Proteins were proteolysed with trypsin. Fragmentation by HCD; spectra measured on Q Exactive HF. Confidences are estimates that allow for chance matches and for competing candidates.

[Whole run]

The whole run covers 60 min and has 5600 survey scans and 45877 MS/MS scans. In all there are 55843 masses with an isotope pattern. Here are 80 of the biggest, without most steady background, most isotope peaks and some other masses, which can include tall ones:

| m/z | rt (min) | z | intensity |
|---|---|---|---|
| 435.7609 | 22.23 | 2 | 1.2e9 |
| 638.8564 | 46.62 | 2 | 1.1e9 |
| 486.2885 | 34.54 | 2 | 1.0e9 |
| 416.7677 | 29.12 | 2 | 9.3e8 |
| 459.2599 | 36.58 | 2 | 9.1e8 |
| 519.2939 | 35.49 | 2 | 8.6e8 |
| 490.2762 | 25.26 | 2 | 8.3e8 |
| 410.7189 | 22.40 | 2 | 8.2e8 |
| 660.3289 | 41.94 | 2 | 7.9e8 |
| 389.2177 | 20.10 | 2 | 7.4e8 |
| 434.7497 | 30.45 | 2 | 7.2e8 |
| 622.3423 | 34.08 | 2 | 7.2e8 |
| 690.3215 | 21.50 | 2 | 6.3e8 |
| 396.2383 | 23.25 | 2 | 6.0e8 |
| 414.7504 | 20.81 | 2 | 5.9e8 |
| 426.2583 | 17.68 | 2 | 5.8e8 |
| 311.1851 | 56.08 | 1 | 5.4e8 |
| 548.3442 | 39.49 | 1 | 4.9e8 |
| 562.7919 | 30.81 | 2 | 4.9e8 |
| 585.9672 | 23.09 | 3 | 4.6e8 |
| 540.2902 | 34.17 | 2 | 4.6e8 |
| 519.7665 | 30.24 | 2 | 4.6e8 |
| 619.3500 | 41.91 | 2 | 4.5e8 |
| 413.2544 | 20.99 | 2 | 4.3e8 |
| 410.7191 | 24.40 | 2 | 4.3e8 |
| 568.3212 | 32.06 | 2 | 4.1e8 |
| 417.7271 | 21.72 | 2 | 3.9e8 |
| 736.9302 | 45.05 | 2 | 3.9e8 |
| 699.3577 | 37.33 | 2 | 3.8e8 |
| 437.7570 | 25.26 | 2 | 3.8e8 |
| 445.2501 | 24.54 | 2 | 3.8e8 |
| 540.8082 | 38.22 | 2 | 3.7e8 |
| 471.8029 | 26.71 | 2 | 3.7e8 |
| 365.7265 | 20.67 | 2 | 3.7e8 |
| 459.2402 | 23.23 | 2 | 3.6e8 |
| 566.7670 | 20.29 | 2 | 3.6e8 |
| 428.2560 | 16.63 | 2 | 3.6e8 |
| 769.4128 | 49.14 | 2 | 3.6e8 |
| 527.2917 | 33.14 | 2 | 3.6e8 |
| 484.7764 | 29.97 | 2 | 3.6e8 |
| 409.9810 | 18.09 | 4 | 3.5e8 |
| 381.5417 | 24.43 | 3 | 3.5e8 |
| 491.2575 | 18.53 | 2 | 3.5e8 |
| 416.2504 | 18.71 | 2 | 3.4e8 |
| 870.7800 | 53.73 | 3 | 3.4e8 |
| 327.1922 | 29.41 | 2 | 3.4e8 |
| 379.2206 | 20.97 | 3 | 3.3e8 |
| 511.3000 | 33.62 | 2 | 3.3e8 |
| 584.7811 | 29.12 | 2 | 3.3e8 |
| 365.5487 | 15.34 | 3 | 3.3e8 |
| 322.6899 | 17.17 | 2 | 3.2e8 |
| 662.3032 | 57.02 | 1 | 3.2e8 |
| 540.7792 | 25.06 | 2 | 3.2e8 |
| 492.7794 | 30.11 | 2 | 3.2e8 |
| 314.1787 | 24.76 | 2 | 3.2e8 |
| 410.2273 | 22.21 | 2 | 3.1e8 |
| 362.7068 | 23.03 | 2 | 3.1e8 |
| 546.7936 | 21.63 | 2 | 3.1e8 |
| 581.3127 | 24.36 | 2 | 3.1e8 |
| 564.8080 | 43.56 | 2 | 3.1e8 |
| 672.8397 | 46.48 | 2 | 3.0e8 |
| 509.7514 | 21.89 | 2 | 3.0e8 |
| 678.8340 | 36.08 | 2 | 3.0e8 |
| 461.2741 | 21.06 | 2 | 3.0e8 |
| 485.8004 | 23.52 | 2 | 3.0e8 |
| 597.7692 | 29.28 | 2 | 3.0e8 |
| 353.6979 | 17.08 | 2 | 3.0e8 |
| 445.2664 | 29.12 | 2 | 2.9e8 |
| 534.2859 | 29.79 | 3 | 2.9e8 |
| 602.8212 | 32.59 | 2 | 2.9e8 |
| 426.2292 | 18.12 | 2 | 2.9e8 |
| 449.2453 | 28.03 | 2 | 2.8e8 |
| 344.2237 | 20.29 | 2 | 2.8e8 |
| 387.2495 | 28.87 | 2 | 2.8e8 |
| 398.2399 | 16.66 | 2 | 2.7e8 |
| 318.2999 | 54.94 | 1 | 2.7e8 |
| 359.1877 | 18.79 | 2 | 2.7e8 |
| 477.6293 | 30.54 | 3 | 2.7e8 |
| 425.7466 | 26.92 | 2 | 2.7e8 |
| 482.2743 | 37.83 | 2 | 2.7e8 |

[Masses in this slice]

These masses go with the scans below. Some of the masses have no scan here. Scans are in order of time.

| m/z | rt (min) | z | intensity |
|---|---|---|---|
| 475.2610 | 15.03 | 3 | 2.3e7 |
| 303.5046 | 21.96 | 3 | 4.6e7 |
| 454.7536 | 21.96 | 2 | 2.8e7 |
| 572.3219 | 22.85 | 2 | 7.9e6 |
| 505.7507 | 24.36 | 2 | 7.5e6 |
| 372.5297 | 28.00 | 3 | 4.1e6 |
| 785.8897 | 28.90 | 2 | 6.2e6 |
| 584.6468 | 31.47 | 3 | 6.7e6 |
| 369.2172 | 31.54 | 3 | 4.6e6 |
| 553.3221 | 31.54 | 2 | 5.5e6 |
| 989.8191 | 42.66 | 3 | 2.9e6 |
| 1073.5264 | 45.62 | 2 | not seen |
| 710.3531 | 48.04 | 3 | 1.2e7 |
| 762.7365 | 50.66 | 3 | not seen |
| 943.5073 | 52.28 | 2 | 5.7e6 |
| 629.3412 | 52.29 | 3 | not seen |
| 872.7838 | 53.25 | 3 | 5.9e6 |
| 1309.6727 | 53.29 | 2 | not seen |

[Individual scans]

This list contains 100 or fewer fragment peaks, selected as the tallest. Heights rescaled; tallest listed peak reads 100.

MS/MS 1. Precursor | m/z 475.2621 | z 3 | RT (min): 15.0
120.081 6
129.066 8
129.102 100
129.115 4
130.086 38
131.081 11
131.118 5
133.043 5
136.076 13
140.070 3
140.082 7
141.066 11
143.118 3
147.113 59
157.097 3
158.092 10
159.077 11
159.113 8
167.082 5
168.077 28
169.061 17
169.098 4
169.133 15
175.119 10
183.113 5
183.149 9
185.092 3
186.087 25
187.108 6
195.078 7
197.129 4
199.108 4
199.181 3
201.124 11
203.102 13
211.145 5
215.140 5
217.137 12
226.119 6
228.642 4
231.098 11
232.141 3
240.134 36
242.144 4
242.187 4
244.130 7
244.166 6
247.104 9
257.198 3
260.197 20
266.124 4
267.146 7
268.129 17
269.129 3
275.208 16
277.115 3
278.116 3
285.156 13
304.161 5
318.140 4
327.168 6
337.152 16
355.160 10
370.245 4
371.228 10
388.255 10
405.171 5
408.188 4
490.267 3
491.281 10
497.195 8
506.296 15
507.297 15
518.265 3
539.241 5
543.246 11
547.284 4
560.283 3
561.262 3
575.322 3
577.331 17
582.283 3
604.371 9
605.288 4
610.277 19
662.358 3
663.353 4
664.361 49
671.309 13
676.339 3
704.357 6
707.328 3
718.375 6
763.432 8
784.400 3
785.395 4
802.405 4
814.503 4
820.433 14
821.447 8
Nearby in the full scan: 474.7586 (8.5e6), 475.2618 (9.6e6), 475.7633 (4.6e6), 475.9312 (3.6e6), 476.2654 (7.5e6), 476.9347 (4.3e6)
Putative IDs:
  IC[Carbamidomethyl]AHGAPIITDKK | 0.99
Identified fragments:
y1-H2O	129.102
y1-NH3	130.086
C(cam) immonium	133.043
y1	147.113
y3-NH3++	187.108
y2-H2O	257.198
y2	275.208
y4	491.281
b5	539.241
a6	582.283
y5	604.371
b6	610.277
b7	707.328
b8-H2O	802.405
y7	814.503

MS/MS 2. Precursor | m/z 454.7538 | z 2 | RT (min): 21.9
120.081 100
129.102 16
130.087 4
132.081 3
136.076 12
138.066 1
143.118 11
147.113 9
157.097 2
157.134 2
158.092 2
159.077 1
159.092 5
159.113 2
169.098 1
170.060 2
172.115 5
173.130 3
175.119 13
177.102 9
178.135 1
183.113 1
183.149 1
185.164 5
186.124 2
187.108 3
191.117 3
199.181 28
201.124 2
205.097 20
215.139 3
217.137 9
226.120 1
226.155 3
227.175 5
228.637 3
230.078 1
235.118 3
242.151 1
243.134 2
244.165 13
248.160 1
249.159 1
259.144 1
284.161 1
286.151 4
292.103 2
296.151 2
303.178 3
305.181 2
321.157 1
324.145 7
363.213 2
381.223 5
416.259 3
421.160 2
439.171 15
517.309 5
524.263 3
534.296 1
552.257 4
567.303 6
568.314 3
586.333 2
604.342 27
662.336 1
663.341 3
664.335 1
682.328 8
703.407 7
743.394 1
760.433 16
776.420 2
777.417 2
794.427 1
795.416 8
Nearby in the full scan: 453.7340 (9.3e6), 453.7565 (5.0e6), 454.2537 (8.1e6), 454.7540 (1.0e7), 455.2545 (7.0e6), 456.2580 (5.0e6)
Putative IDs:
  ILDWHPK | 0.99
Identified fragments:
y1-H2O	129.102
y1-NH3	130.087
y1	147.113
W immonium	159.092
a2	199.181
y2-H2O	226.155
b2	227.175
y2	244.165
y3-H2O	363.213
y3	381.223
int DWH	439.171
int LDWH	552.257
y4	567.303
y5	682.328
y6	795.416

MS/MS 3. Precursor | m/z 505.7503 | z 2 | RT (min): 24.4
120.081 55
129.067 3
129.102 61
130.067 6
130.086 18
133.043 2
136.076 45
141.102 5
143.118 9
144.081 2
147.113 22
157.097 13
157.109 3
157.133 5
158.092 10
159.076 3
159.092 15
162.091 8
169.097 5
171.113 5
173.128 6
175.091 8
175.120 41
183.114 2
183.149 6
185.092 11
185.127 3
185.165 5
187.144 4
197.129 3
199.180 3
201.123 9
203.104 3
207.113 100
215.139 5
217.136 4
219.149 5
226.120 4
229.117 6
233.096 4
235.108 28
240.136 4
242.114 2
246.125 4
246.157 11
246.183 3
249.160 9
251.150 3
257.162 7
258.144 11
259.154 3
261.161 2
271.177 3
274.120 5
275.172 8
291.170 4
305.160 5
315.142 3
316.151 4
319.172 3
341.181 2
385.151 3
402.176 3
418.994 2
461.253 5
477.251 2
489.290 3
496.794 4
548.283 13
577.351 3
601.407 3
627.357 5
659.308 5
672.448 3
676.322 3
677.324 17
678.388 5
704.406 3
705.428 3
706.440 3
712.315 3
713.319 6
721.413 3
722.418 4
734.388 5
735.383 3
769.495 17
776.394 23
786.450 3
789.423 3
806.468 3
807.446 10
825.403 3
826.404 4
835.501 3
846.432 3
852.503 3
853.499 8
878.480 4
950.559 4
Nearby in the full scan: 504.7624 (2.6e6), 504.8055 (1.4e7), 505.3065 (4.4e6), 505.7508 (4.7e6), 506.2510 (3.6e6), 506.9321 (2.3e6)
Putative IDs:
  SFVESWQK | 0.99
Identified fragments:
F immonium	120.081
y1-H2O	129.102
y1-NH3	130.086
y1	147.113
W immonium	159.092
a2	207.113
b2	235.108
y2-H2O	257.162
y2-NH3	258.144
y2	275.172
int VES	316.151
int SWQ	402.176
y3	461.253
y4	548.283
y5	677.324
y6	776.394

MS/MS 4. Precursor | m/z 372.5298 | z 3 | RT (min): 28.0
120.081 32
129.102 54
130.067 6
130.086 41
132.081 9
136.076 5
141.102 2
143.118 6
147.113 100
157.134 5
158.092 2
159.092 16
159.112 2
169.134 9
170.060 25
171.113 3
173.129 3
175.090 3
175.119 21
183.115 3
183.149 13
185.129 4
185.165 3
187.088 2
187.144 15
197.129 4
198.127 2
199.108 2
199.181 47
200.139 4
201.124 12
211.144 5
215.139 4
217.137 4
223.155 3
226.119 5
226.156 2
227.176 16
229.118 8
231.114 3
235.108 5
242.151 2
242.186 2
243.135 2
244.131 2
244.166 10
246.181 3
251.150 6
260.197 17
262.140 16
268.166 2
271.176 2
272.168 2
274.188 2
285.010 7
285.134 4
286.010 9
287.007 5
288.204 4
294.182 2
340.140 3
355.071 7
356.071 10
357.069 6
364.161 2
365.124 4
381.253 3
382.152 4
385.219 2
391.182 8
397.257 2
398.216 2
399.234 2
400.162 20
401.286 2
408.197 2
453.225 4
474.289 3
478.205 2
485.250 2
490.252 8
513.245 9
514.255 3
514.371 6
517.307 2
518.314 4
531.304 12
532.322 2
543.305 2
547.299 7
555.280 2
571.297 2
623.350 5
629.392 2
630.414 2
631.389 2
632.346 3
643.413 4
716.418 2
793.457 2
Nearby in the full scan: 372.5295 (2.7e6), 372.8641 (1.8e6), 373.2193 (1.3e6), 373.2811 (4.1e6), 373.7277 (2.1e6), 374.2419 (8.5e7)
Putative IDs:
  DFHLIVEDK | 0.99
Identified fragments:
F immonium	120.081
y1-H2O	129.102
y1-NH3	130.086
y1	147.113
y3-H2O++	187.088
a2	235.108
y2-H2O	244.131
y2	262.140
b3-H2O	382.152
y3	391.182
int FHL	398.216
b3	400.162
a4	485.250
y4	490.252
b4	513.245
y6	716.418

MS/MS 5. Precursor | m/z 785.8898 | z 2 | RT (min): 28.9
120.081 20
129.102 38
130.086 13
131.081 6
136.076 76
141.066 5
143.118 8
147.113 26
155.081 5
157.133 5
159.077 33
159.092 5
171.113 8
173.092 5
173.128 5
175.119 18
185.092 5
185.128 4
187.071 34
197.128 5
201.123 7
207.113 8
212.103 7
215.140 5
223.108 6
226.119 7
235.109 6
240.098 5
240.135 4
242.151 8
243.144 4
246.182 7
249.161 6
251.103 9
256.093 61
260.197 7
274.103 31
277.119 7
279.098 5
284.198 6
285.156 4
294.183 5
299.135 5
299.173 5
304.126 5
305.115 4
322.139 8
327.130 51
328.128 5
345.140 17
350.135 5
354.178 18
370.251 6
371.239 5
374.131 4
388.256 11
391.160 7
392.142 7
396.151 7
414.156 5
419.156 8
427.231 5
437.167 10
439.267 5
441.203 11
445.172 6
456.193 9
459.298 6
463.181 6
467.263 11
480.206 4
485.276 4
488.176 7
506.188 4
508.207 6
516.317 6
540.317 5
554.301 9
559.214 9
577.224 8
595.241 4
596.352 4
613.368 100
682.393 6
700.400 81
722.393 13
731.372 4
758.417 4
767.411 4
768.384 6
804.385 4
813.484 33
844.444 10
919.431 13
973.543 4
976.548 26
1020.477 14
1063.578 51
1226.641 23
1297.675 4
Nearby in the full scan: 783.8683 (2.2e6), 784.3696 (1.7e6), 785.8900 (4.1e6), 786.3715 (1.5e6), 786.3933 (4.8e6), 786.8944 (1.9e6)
Putative IDs:
  DASAYSYISPGAQLK | 0.99
Identified fragments:
y1-H2O	129.102
y1-NH3	130.086
Y immonium	136.076
y1	147.113
int PG	155.081
a2	159.077
int IS-CO	173.128
int SP	185.092
b2	187.071
int IS	201.123
int AY-CO	207.113
int YS-CO	223.108
int PGA	226.119
int AY	235.109
int QL	242.151
int YS	251.103
b3-H2O	256.093
y2	260.197
b3	274.103
int SAY	322.139
b4-H2O	327.130
b4	345.140
int PGAQ	354.178
y3	388.256
int PGAQL	467.263
a5	480.206
b5	508.207
y5	516.317
b6-H2O	577.224
b6	595.241
y6	613.368
y7-H2O	682.393
y7	700.400
y8	813.484
y9	976.548
y10	1063.578
y11	1226.641
y12	1297.675

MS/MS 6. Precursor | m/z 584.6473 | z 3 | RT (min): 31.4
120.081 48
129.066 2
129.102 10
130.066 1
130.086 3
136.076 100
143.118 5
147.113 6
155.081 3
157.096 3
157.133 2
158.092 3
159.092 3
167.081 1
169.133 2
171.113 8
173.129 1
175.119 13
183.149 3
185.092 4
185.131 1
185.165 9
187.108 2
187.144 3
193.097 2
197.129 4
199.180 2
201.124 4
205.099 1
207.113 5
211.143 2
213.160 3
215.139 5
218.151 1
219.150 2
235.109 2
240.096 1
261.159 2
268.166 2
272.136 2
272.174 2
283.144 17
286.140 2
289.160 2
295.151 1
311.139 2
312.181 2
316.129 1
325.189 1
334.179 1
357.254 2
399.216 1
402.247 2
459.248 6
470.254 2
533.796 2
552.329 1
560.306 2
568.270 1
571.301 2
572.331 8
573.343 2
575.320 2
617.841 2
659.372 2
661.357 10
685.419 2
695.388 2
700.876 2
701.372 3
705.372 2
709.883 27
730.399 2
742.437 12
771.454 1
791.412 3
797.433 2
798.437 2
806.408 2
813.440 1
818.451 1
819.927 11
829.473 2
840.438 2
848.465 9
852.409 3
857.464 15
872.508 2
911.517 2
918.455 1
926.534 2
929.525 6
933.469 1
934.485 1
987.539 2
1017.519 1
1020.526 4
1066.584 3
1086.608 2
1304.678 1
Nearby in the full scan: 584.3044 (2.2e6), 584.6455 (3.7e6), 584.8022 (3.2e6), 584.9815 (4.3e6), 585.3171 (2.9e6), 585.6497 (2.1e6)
Putative IDs:
  IGYPSMVRPSYVLGGR | 0.99
Identified fragments:
Y immonium	136.076
a2	143.118
int PS-CO	157.096
y1-NH3	158.092
int PS-H2O	167.081
b2	171.113
y1	175.119
int PS	185.092
int VL-CO	185.165
int VL	213.160
y3-NH3	272.136
y3	289.160
b3	334.179
y4	402.247
int PSYVL	560.306
int PSMVR	571.301
y11++	617.841
y12++	661.357
y13-H2O++	700.876
y13-NH3++	701.372
y13++	709.883
y14++	791.412
y15++	819.927
y8	848.465
y9-NH3	987.539
y10-NH3	1086.608
y12-NH3	1304.678
Probably mixed in: FYDGLIFHR (2+, m/z 584.30): b2 311.139, y2 312.181, y3 459.248, y4 572.331, y5 685.419, y6 742.437, y7 857.464, y8 1020.526

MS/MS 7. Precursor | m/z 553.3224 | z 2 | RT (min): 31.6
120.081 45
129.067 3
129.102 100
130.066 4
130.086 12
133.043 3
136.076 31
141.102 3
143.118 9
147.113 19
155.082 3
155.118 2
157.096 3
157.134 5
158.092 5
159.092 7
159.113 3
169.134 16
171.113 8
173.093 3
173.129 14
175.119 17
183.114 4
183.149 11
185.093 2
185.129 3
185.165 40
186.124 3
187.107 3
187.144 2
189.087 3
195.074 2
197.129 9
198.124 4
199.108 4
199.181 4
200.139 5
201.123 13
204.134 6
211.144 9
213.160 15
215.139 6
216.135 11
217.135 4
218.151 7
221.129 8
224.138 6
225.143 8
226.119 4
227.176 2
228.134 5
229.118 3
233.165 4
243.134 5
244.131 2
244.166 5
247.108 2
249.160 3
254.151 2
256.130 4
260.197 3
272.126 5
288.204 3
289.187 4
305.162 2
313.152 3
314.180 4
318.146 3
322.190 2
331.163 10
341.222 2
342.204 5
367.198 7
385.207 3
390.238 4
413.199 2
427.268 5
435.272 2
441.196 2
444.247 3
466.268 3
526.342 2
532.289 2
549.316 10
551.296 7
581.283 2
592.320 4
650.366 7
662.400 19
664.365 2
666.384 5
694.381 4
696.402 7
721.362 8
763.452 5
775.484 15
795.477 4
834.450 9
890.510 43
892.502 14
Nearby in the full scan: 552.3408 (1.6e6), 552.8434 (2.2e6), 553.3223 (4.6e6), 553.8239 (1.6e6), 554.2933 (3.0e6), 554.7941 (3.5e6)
Putative IDs:
  SKDIINLFR | 0.99
Identified fragments:
F immonium	120.081
y1-NH3	158.092
y1	175.119
b2-H2O	198.124
b2-NH3	199.108
b2	216.135
b2 isotope	217.135
y2-NH3	305.162
b3-H2O	313.152
y2	322.190
b3	331.163
int IIN	341.222
int DII	342.204
y3	435.272
b4	444.247
b8++	466.268
y4-NH3	532.289
y4	549.316
y5	662.400
y6	775.484
y7	890.510

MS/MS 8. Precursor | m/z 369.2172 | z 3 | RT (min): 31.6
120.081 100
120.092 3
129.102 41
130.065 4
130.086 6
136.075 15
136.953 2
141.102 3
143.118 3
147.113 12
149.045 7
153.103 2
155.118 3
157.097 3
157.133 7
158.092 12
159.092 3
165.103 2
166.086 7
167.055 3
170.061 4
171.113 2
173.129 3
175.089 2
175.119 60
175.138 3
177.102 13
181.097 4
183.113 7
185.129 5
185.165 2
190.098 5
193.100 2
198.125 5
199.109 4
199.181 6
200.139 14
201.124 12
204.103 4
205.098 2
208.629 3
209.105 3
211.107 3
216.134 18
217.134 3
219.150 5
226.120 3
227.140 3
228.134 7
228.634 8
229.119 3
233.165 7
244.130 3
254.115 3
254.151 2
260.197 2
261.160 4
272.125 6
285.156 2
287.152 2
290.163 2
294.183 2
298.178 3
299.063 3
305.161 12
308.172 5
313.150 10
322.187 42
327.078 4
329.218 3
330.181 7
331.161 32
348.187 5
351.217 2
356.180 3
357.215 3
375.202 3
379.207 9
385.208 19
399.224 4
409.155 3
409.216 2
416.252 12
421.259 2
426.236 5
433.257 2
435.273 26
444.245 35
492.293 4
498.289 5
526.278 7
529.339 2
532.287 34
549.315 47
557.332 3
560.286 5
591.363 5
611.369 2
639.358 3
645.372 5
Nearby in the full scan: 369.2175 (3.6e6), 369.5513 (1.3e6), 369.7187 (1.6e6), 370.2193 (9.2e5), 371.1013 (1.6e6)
Same neutral mass as scan 7, in a different charge state and at about the same time. Recurring here: that scan's b2, b3, b4, y1, y2, y3 and y4.
Putative IDs:
  SKDIINLFR | 0.99
Identified fragments:
F immonium	120.081
y1-NH3	158.092
b3++	166.086
y1	175.119
b2-H2O	198.125
b2-NH3	199.109
int IN-CO	200.139
int DI-CO	201.124
b2	216.134
int IN	228.134
int DI	229.119
int LF-CO	233.165
int KD	244.130
int LF	261.160
y2-NH3	305.161
b3-H2O	313.150
y2	322.187
b3	331.161
int KDI	357.215
int NLF	375.202
a4	416.252
b4-H2O	426.236
y3	435.273
b4	444.245
y4-NH3	532.287
y4	549.315
b5	557.332
y5-NH3	645.372

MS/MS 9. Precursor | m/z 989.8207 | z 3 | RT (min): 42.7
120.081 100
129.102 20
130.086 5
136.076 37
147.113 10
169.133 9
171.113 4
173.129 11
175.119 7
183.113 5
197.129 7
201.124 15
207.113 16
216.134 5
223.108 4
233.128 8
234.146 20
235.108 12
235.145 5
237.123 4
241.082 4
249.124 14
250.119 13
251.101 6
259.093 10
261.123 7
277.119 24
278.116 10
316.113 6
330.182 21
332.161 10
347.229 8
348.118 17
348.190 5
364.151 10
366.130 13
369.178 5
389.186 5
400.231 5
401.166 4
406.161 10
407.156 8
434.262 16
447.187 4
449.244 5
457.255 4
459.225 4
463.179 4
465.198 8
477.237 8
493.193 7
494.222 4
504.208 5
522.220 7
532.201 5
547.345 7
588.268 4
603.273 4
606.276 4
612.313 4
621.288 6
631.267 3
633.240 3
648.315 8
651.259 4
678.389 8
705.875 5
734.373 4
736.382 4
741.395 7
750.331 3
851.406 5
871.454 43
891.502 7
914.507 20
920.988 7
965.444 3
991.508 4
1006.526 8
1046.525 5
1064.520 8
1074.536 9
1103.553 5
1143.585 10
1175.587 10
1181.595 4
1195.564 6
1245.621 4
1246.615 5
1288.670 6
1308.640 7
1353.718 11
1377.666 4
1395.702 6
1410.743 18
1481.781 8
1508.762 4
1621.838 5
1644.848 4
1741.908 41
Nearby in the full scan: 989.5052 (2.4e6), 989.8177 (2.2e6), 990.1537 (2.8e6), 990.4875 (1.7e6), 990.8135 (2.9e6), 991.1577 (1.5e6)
Putative IDs:
  LSFEEGVDSYVPYAGPLHDNVMLSLSK | 0.99
Identified fragments:
F immonium	120.081
y1-H2O	129.102
y1-NH3	130.086
Y immonium	136.076
y1	147.113
int VP-CO	169.133
a2	173.129
b2-H2O	183.113
int VP	197.129
b2	201.124
int SF-CO	207.113
y2-H2O	216.134
int SY-CO	223.108
int PY-CO	233.128
y2	234.146
int SF	235.108
int EE-H2O	241.082
int FE-CO	249.124
int SY	251.101
int EE	259.093
int PY	261.123
int FE	277.119
int EEG	316.113
b3-H2O	330.182
int PYA	332.161
y3	347.229
int DSY-H2O	348.118
b3	348.190
int SFE	364.151
int DSY	366.130
int PYAG	389.186
int EGVD	401.166
int FEE	406.161
y4	434.262
a4	449.244
b4-H2O	459.225
int VDSY	465.198
b4	477.237
int SFEE	493.193
y5	547.345
b5-H2O	588.268
b5	606.276
y6	678.389
y13++	705.875
y14++	741.395
y16++	871.454
y8	891.502
y17++	920.988
y9	1006.526
y20++	1103.553
y10	1143.585
y22++	1181.595
y12	1353.718
y13	1410.743
y14	1481.781
y15	1644.848
y16	1741.908

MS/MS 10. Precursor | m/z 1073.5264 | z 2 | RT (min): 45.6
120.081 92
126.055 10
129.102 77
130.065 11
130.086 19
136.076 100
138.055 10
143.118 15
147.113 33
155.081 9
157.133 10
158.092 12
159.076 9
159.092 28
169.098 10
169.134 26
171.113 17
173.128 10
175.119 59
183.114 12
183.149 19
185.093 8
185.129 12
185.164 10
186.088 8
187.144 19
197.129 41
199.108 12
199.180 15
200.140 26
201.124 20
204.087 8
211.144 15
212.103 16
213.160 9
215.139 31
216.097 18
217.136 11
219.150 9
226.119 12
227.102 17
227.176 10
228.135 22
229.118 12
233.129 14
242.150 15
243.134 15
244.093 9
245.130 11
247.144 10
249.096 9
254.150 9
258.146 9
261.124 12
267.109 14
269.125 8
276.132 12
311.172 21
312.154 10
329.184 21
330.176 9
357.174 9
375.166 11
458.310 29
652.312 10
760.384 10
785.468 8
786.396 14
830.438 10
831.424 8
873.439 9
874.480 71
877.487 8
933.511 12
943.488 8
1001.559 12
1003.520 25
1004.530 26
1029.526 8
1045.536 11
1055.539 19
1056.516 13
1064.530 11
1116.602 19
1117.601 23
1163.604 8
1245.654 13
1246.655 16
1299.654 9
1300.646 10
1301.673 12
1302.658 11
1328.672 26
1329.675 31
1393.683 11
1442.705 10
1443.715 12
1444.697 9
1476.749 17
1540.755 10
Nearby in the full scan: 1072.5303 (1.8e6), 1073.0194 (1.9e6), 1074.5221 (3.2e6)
Putative IDs:
  LTDFGAFM[Oxidation]EIEPGFDGLIR at M+2 | 0.90
Identified fragments:
F immonium	120.081
y1-NH3	158.092
y1	175.119
a2	187.144
b2-H2O	197.129
b2	215.139
int FGA	276.132
b3-H2O	312.154
y4	458.310
y8	874.480
y9	1003.520
y9 isotope	1004.530
y10	1116.602
y10 isotope	1117.601
y11	1245.654
y11 isotope	1246.655

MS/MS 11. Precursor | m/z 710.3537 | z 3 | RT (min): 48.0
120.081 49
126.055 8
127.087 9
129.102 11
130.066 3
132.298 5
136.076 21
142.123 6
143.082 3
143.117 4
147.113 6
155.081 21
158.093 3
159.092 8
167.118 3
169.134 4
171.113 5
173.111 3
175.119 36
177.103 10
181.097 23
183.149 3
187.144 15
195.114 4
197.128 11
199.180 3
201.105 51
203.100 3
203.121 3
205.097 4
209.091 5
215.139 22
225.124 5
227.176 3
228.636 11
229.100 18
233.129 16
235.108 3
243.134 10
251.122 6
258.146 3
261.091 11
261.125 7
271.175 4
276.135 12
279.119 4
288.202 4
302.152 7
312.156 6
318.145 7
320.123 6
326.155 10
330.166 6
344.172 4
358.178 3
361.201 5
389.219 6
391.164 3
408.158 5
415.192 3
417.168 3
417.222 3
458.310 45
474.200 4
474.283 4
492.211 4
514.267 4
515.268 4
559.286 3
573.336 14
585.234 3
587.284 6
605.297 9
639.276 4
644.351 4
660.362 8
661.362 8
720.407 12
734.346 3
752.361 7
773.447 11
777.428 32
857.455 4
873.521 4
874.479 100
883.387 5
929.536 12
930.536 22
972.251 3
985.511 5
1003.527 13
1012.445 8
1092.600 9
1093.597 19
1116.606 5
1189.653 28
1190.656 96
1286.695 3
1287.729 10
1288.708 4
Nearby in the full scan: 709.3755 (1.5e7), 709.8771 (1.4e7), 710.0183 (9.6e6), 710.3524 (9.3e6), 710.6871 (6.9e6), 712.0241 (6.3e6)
Putative IDs:
  LTDFGAFMEIEPGFDGLIR at M+1 | 0.99
Identified fragments:
F immonium	120.081
y1-NH3	158.093
y1	175.119
a2	187.144
b2-H2O	197.128
b2	215.139
y2-NH3	271.175
int FGA	276.135
y2	288.202
int PGF	302.152
b3-H2O	312.156
int DFG	320.123
b3	330.166
y7++	389.219
int DFGA	391.164
int FME	408.158
y4	458.310
int PGFDG	474.200
y5	573.336
b6-H2O	587.284
b6	605.297
y6	720.407
b7-H2O	734.346
b7	752.361
y7	777.428
y8-NH3	857.455
y8	874.479
y9-H2O	985.511
y9	1003.527
b9	1012.445
y10	1116.606

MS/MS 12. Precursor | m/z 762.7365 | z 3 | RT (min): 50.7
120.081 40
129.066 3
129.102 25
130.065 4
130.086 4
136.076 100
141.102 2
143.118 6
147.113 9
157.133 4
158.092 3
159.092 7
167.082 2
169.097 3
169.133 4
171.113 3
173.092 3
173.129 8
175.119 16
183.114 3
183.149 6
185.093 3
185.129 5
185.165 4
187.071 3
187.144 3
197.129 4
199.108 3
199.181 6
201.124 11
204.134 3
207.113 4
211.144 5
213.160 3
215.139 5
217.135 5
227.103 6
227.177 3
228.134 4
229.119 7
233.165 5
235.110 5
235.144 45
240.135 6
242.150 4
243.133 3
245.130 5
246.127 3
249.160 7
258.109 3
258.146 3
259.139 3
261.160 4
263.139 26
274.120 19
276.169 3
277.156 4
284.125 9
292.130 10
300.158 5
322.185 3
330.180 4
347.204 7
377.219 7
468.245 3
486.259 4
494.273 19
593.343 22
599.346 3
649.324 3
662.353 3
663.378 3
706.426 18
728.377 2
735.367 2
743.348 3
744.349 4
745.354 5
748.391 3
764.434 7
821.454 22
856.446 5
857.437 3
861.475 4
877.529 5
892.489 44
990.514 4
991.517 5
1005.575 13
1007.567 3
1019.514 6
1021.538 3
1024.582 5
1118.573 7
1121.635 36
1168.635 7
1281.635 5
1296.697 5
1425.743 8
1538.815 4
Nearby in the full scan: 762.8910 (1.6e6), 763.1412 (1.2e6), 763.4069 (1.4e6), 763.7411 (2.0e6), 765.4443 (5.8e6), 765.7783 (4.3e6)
Putative IDs:
  VYLDEKIEQYIADIVFATR | 0.99
Identified fragments:
F immonium	120.081
Y immonium	136.076
int IA-CO	157.133
y1-NH3	158.092
int AT	173.092
y1	175.119
int IA	185.129
int IV-CO	185.165
int AD	187.071
int LD-CO	201.124
int IV	213.160
int IE-CO	215.139
int LD	229.119
a2	235.144
int EK-H2O	240.135
int IE	243.133
b2-H2O	245.130
int YL-CO	249.160
int EQ	258.109
int EK	258.146
y2-NH3	259.139
b2	263.139
y2	276.169
int YL	277.156
int QY	292.130
int IAD	300.158
y3-NH3	330.180
y3	347.204
int LDEK	486.259
y4	494.273
y5	593.343
y6	706.426
b6	748.391
y7	821.454
b7	861.475
y8	892.489
b8	990.514
b8 isotope	991.517
y9	1005.575
b9	1118.573
y10	1168.635
b10	1281.635
y11	1296.697
y12	1425.743
y13	1538.815

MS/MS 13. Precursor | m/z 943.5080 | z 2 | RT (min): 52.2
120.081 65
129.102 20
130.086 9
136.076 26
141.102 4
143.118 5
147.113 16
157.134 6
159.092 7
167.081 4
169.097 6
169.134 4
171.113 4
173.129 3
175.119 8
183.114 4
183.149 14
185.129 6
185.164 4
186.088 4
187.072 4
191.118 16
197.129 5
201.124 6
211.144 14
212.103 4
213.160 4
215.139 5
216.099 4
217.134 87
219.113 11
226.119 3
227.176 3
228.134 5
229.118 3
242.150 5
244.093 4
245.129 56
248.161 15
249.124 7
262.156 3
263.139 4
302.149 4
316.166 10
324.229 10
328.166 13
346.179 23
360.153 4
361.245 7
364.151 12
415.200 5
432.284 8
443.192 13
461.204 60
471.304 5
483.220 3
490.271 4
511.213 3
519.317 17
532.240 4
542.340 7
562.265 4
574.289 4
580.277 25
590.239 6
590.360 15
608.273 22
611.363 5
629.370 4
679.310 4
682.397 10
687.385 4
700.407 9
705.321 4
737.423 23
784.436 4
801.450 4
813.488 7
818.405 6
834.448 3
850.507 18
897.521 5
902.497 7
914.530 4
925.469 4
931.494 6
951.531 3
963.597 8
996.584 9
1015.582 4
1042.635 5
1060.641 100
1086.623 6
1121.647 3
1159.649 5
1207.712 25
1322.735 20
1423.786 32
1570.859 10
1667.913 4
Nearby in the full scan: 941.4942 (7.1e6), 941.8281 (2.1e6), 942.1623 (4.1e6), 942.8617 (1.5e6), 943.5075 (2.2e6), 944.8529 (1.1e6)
Putative IDs:
  FAPFTDFPIIFASALTK | 0.99
Identified fragments:
F immonium	120.081
y1-H2O	129.102
y1-NH3	130.086
y1	147.113
a2	191.118
b2	219.113
y2	248.161
b3	316.166
int PII	324.229
int PFT-H2O	328.166
int PFT	346.179
y3	361.245
int FTD	364.151
y4	432.284
int PFTD	461.204
y5	519.317
y6	590.360
int PFTDF	608.273
int PIIFAS	629.370
b6	679.310
y7	737.423
y15++	834.448
y8	850.507
y9	963.597
y10-H2O	1042.635
y10	1060.641
y11	1207.712
y12	1322.735
y13	1423.786
y14	1570.859
y15	1667.913

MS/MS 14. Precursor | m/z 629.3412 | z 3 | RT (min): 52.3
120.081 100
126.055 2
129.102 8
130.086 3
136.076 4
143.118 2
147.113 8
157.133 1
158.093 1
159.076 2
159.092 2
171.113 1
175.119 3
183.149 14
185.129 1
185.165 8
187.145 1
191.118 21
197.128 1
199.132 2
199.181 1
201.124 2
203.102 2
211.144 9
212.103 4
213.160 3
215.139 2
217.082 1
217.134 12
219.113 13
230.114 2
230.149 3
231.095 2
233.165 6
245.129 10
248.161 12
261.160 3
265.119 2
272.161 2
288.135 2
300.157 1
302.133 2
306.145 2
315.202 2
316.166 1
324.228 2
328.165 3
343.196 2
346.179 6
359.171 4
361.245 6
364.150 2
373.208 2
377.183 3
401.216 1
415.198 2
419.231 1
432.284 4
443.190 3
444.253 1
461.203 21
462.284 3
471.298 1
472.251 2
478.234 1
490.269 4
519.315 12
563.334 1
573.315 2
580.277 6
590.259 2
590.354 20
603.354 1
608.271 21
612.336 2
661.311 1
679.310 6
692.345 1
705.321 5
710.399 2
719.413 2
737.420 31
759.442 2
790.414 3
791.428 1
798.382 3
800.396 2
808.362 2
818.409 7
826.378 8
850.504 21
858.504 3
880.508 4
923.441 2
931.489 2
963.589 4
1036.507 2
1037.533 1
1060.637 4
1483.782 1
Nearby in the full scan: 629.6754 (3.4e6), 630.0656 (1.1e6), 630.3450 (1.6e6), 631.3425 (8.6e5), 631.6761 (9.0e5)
The same neutral mass as scan 13, at another charge and at about the same time. The peaks in common include that scan's y3, y4, y5, y6, y7, y8, y9 and y10.
Putative IDs:
  FAPFTDFPIIFASALTK | 0.99
Identified fragments:
F immonium	120.081
y1-H2O	129.102
y1-NH3	130.086
y1	147.113
int AL-CO	157.133
int AS	159.076
int PI-CO	183.149
int AL	185.129
int LT-CO	187.145
a2	191.118
int LT-H2O	197.128
int PI	211.144
int ASA-H2O	212.103
int LT	215.139
int TD	217.082
int PF-CO	217.134
b2	219.113
int ASA	230.114
y2-H2O	230.149
int IF-CO	233.165
int PF	245.129
y2	248.161
int IF	261.160
int SAL	272.161
int FAS-H2O	288.135
int FAS	306.145
b3	316.166
int PII	324.228
int PFT-H2O	328.165
int ASAL	343.196
int PFT	346.179
y3	361.245
int FTD	364.150
int SALT	373.208
int FASA	377.183
int IFAS	419.231
y4	432.284
int PFTD	461.203
int FPII	471.298
y5	519.315
y6	590.354
int PFTDF	608.271
b6	679.310
int PFTDFP	705.321
y7-H2O	719.413
y7	737.420
a7	798.382
b7-H2O	808.362
b7	826.378
y8	850.504
y9	963.589
b9	1036.507
y10	1060.637

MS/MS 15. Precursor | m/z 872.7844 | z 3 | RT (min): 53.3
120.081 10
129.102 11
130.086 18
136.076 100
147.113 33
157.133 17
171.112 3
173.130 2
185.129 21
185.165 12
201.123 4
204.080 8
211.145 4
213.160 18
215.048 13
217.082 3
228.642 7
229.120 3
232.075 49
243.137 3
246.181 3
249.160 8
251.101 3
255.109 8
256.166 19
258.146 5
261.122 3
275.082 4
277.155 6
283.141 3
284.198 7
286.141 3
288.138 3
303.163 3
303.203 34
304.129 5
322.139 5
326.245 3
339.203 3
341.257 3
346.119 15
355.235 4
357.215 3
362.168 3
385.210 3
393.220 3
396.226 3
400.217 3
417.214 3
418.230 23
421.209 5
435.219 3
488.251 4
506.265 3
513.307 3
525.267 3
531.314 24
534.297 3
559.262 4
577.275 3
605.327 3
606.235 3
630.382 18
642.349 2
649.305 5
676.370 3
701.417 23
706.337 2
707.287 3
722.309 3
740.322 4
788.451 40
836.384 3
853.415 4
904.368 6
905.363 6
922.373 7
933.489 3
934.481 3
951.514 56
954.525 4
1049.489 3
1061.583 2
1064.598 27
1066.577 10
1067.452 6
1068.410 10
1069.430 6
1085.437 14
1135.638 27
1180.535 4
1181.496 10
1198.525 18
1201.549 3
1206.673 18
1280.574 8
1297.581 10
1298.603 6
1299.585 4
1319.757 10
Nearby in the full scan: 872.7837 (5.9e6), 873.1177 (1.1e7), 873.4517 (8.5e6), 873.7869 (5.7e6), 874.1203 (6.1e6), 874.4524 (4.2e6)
Putative IDs:
  AC[Carbamidomethyl]NPYTNTYLVLAAIYSAVLDGVK | 0.99
Identified fragments:
y1-H2O	129.102
y1-NH3	130.086
Y immonium	136.076
y1	147.113
int LA-CO	157.133
int AV	171.112
int LA	185.129
int LV-CO	185.165
int LD-CO	201.123
a2	204.080
int LV	213.160
int LD	229.120
b2	232.075
y2	246.181
int YL-CO	249.160
int YS	251.101
int LAA	256.166
int SAV	258.146
int PY	261.122
int C[Carbamidomethyl]N	275.082
int YL	277.155
int VLA	284.198
int LDG	286.141
y3	303.203
int YSA-H2O	304.129
int YSA	322.139
int LVL	326.245
b3	346.119
int VLAA	355.235
int PYT	362.168
int VLDG	385.210
y4-H2O	400.217
y4	418.230
int YSAV	421.209
y5-H2O	513.307
y5	531.314
b5	606.235
y6	630.382
y7	701.417
b6	707.287
int PYTNTY	740.322
y8	788.451
b8-H2O	904.368
b8-H2O isotope	905.363
b8	922.373
y9-NH3	934.481
y9	951.514
y10	1064.598
b9-NH3	1068.410
b9	1085.437
y11	1135.638
b10-NH3	1181.496
b10	1198.525
y12	1206.673
b11	1297.581
y13	1319.757

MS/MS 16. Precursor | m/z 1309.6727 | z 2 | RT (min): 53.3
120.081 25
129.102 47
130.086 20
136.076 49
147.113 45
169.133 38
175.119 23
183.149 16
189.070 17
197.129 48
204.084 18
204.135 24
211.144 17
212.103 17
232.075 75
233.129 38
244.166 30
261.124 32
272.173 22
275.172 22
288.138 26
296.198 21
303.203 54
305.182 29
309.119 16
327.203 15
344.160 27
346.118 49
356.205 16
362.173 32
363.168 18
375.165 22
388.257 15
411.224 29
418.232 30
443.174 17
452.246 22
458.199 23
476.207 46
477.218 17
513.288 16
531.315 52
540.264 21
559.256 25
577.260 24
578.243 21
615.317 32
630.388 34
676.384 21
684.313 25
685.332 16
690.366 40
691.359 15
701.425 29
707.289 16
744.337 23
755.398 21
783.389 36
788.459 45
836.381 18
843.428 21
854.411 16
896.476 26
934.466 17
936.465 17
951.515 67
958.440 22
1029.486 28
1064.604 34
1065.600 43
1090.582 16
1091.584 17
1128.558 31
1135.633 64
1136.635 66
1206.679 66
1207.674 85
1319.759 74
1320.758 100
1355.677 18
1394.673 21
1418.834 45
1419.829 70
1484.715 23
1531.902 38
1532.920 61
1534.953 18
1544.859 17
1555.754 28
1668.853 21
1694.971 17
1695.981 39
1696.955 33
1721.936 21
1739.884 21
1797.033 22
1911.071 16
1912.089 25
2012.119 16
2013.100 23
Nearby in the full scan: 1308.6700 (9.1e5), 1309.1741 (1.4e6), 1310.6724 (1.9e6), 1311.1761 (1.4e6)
Putative IDs:
  AC[Carbamidomethyl]NPYTNTYLVLAAIYSAVLDGVK at M+2 | 0.65
  AC[Carbamidomethyl]NPYTN[Deamidated]TYLVLAAIYSAVLDGVK at M+1 | 0.35
Identified fragments (top candidate):
y1-H2O	129.102
y1-NH3	130.086
Y immonium	136.076
y1	147.113
b2	232.075
y3	303.203
int PYT-H2O	344.160
b3	346.118
int PYT	362.173
int NPY	375.165
y4	418.232
b4	443.174
y5	531.315
int PYTNT	577.260
y6	630.388
y7	701.425
b6	707.289
y8	788.459
y9	951.515
y10	1064.604
y10 isotope	1065.600
y11	1135.633
y11 isotope	1136.635
y12	1206.679
y12 isotope	1207.674
y13	1319.759
y13 isotope	1320.758
y14	1418.834
y14 isotope	1419.829
y15	1531.902
y16	1694.971
y16 isotope	1695.981

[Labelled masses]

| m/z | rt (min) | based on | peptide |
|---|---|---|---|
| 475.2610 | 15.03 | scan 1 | IC[Carbamidomethyl]AHGAPIITDKK |
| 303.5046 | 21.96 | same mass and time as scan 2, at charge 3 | ILDWHPK |
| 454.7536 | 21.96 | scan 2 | ILDWHPK |
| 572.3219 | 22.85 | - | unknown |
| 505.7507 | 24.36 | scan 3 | SFVESWQK |
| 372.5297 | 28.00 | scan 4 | DFHLIVEDK |
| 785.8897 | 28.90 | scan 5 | DASAYSYISPGAQLK |
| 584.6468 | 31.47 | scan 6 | IGYPSMVRPSYVLGGR |
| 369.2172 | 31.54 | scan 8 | SKDIINLFR |
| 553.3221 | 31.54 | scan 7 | SKDIINLFR |
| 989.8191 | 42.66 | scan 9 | LSFEEGVDSYVPYAGPLHDNVMLSLSK |
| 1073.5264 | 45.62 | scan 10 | LTDFGAFM[Oxidation]EIEPGFDGLIR at M+2 |
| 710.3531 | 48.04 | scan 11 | LTDFGAFMEIEPGFDGLIR at M+1 |
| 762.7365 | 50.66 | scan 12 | VYLDEKIEQYIADIVFATR |
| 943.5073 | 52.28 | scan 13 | FAPFTDFPIIFASALTK |
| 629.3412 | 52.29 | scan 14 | FAPFTDFPIIFASALTK |
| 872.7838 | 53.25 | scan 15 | AC[Carbamidomethyl]NPYTNTYLVLAAIYSAVLDGVK |
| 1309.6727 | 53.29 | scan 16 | AC[Carbamidomethyl]NPYTNTYLVLAAIYSAVLDGVK at M+2 (uncertain) |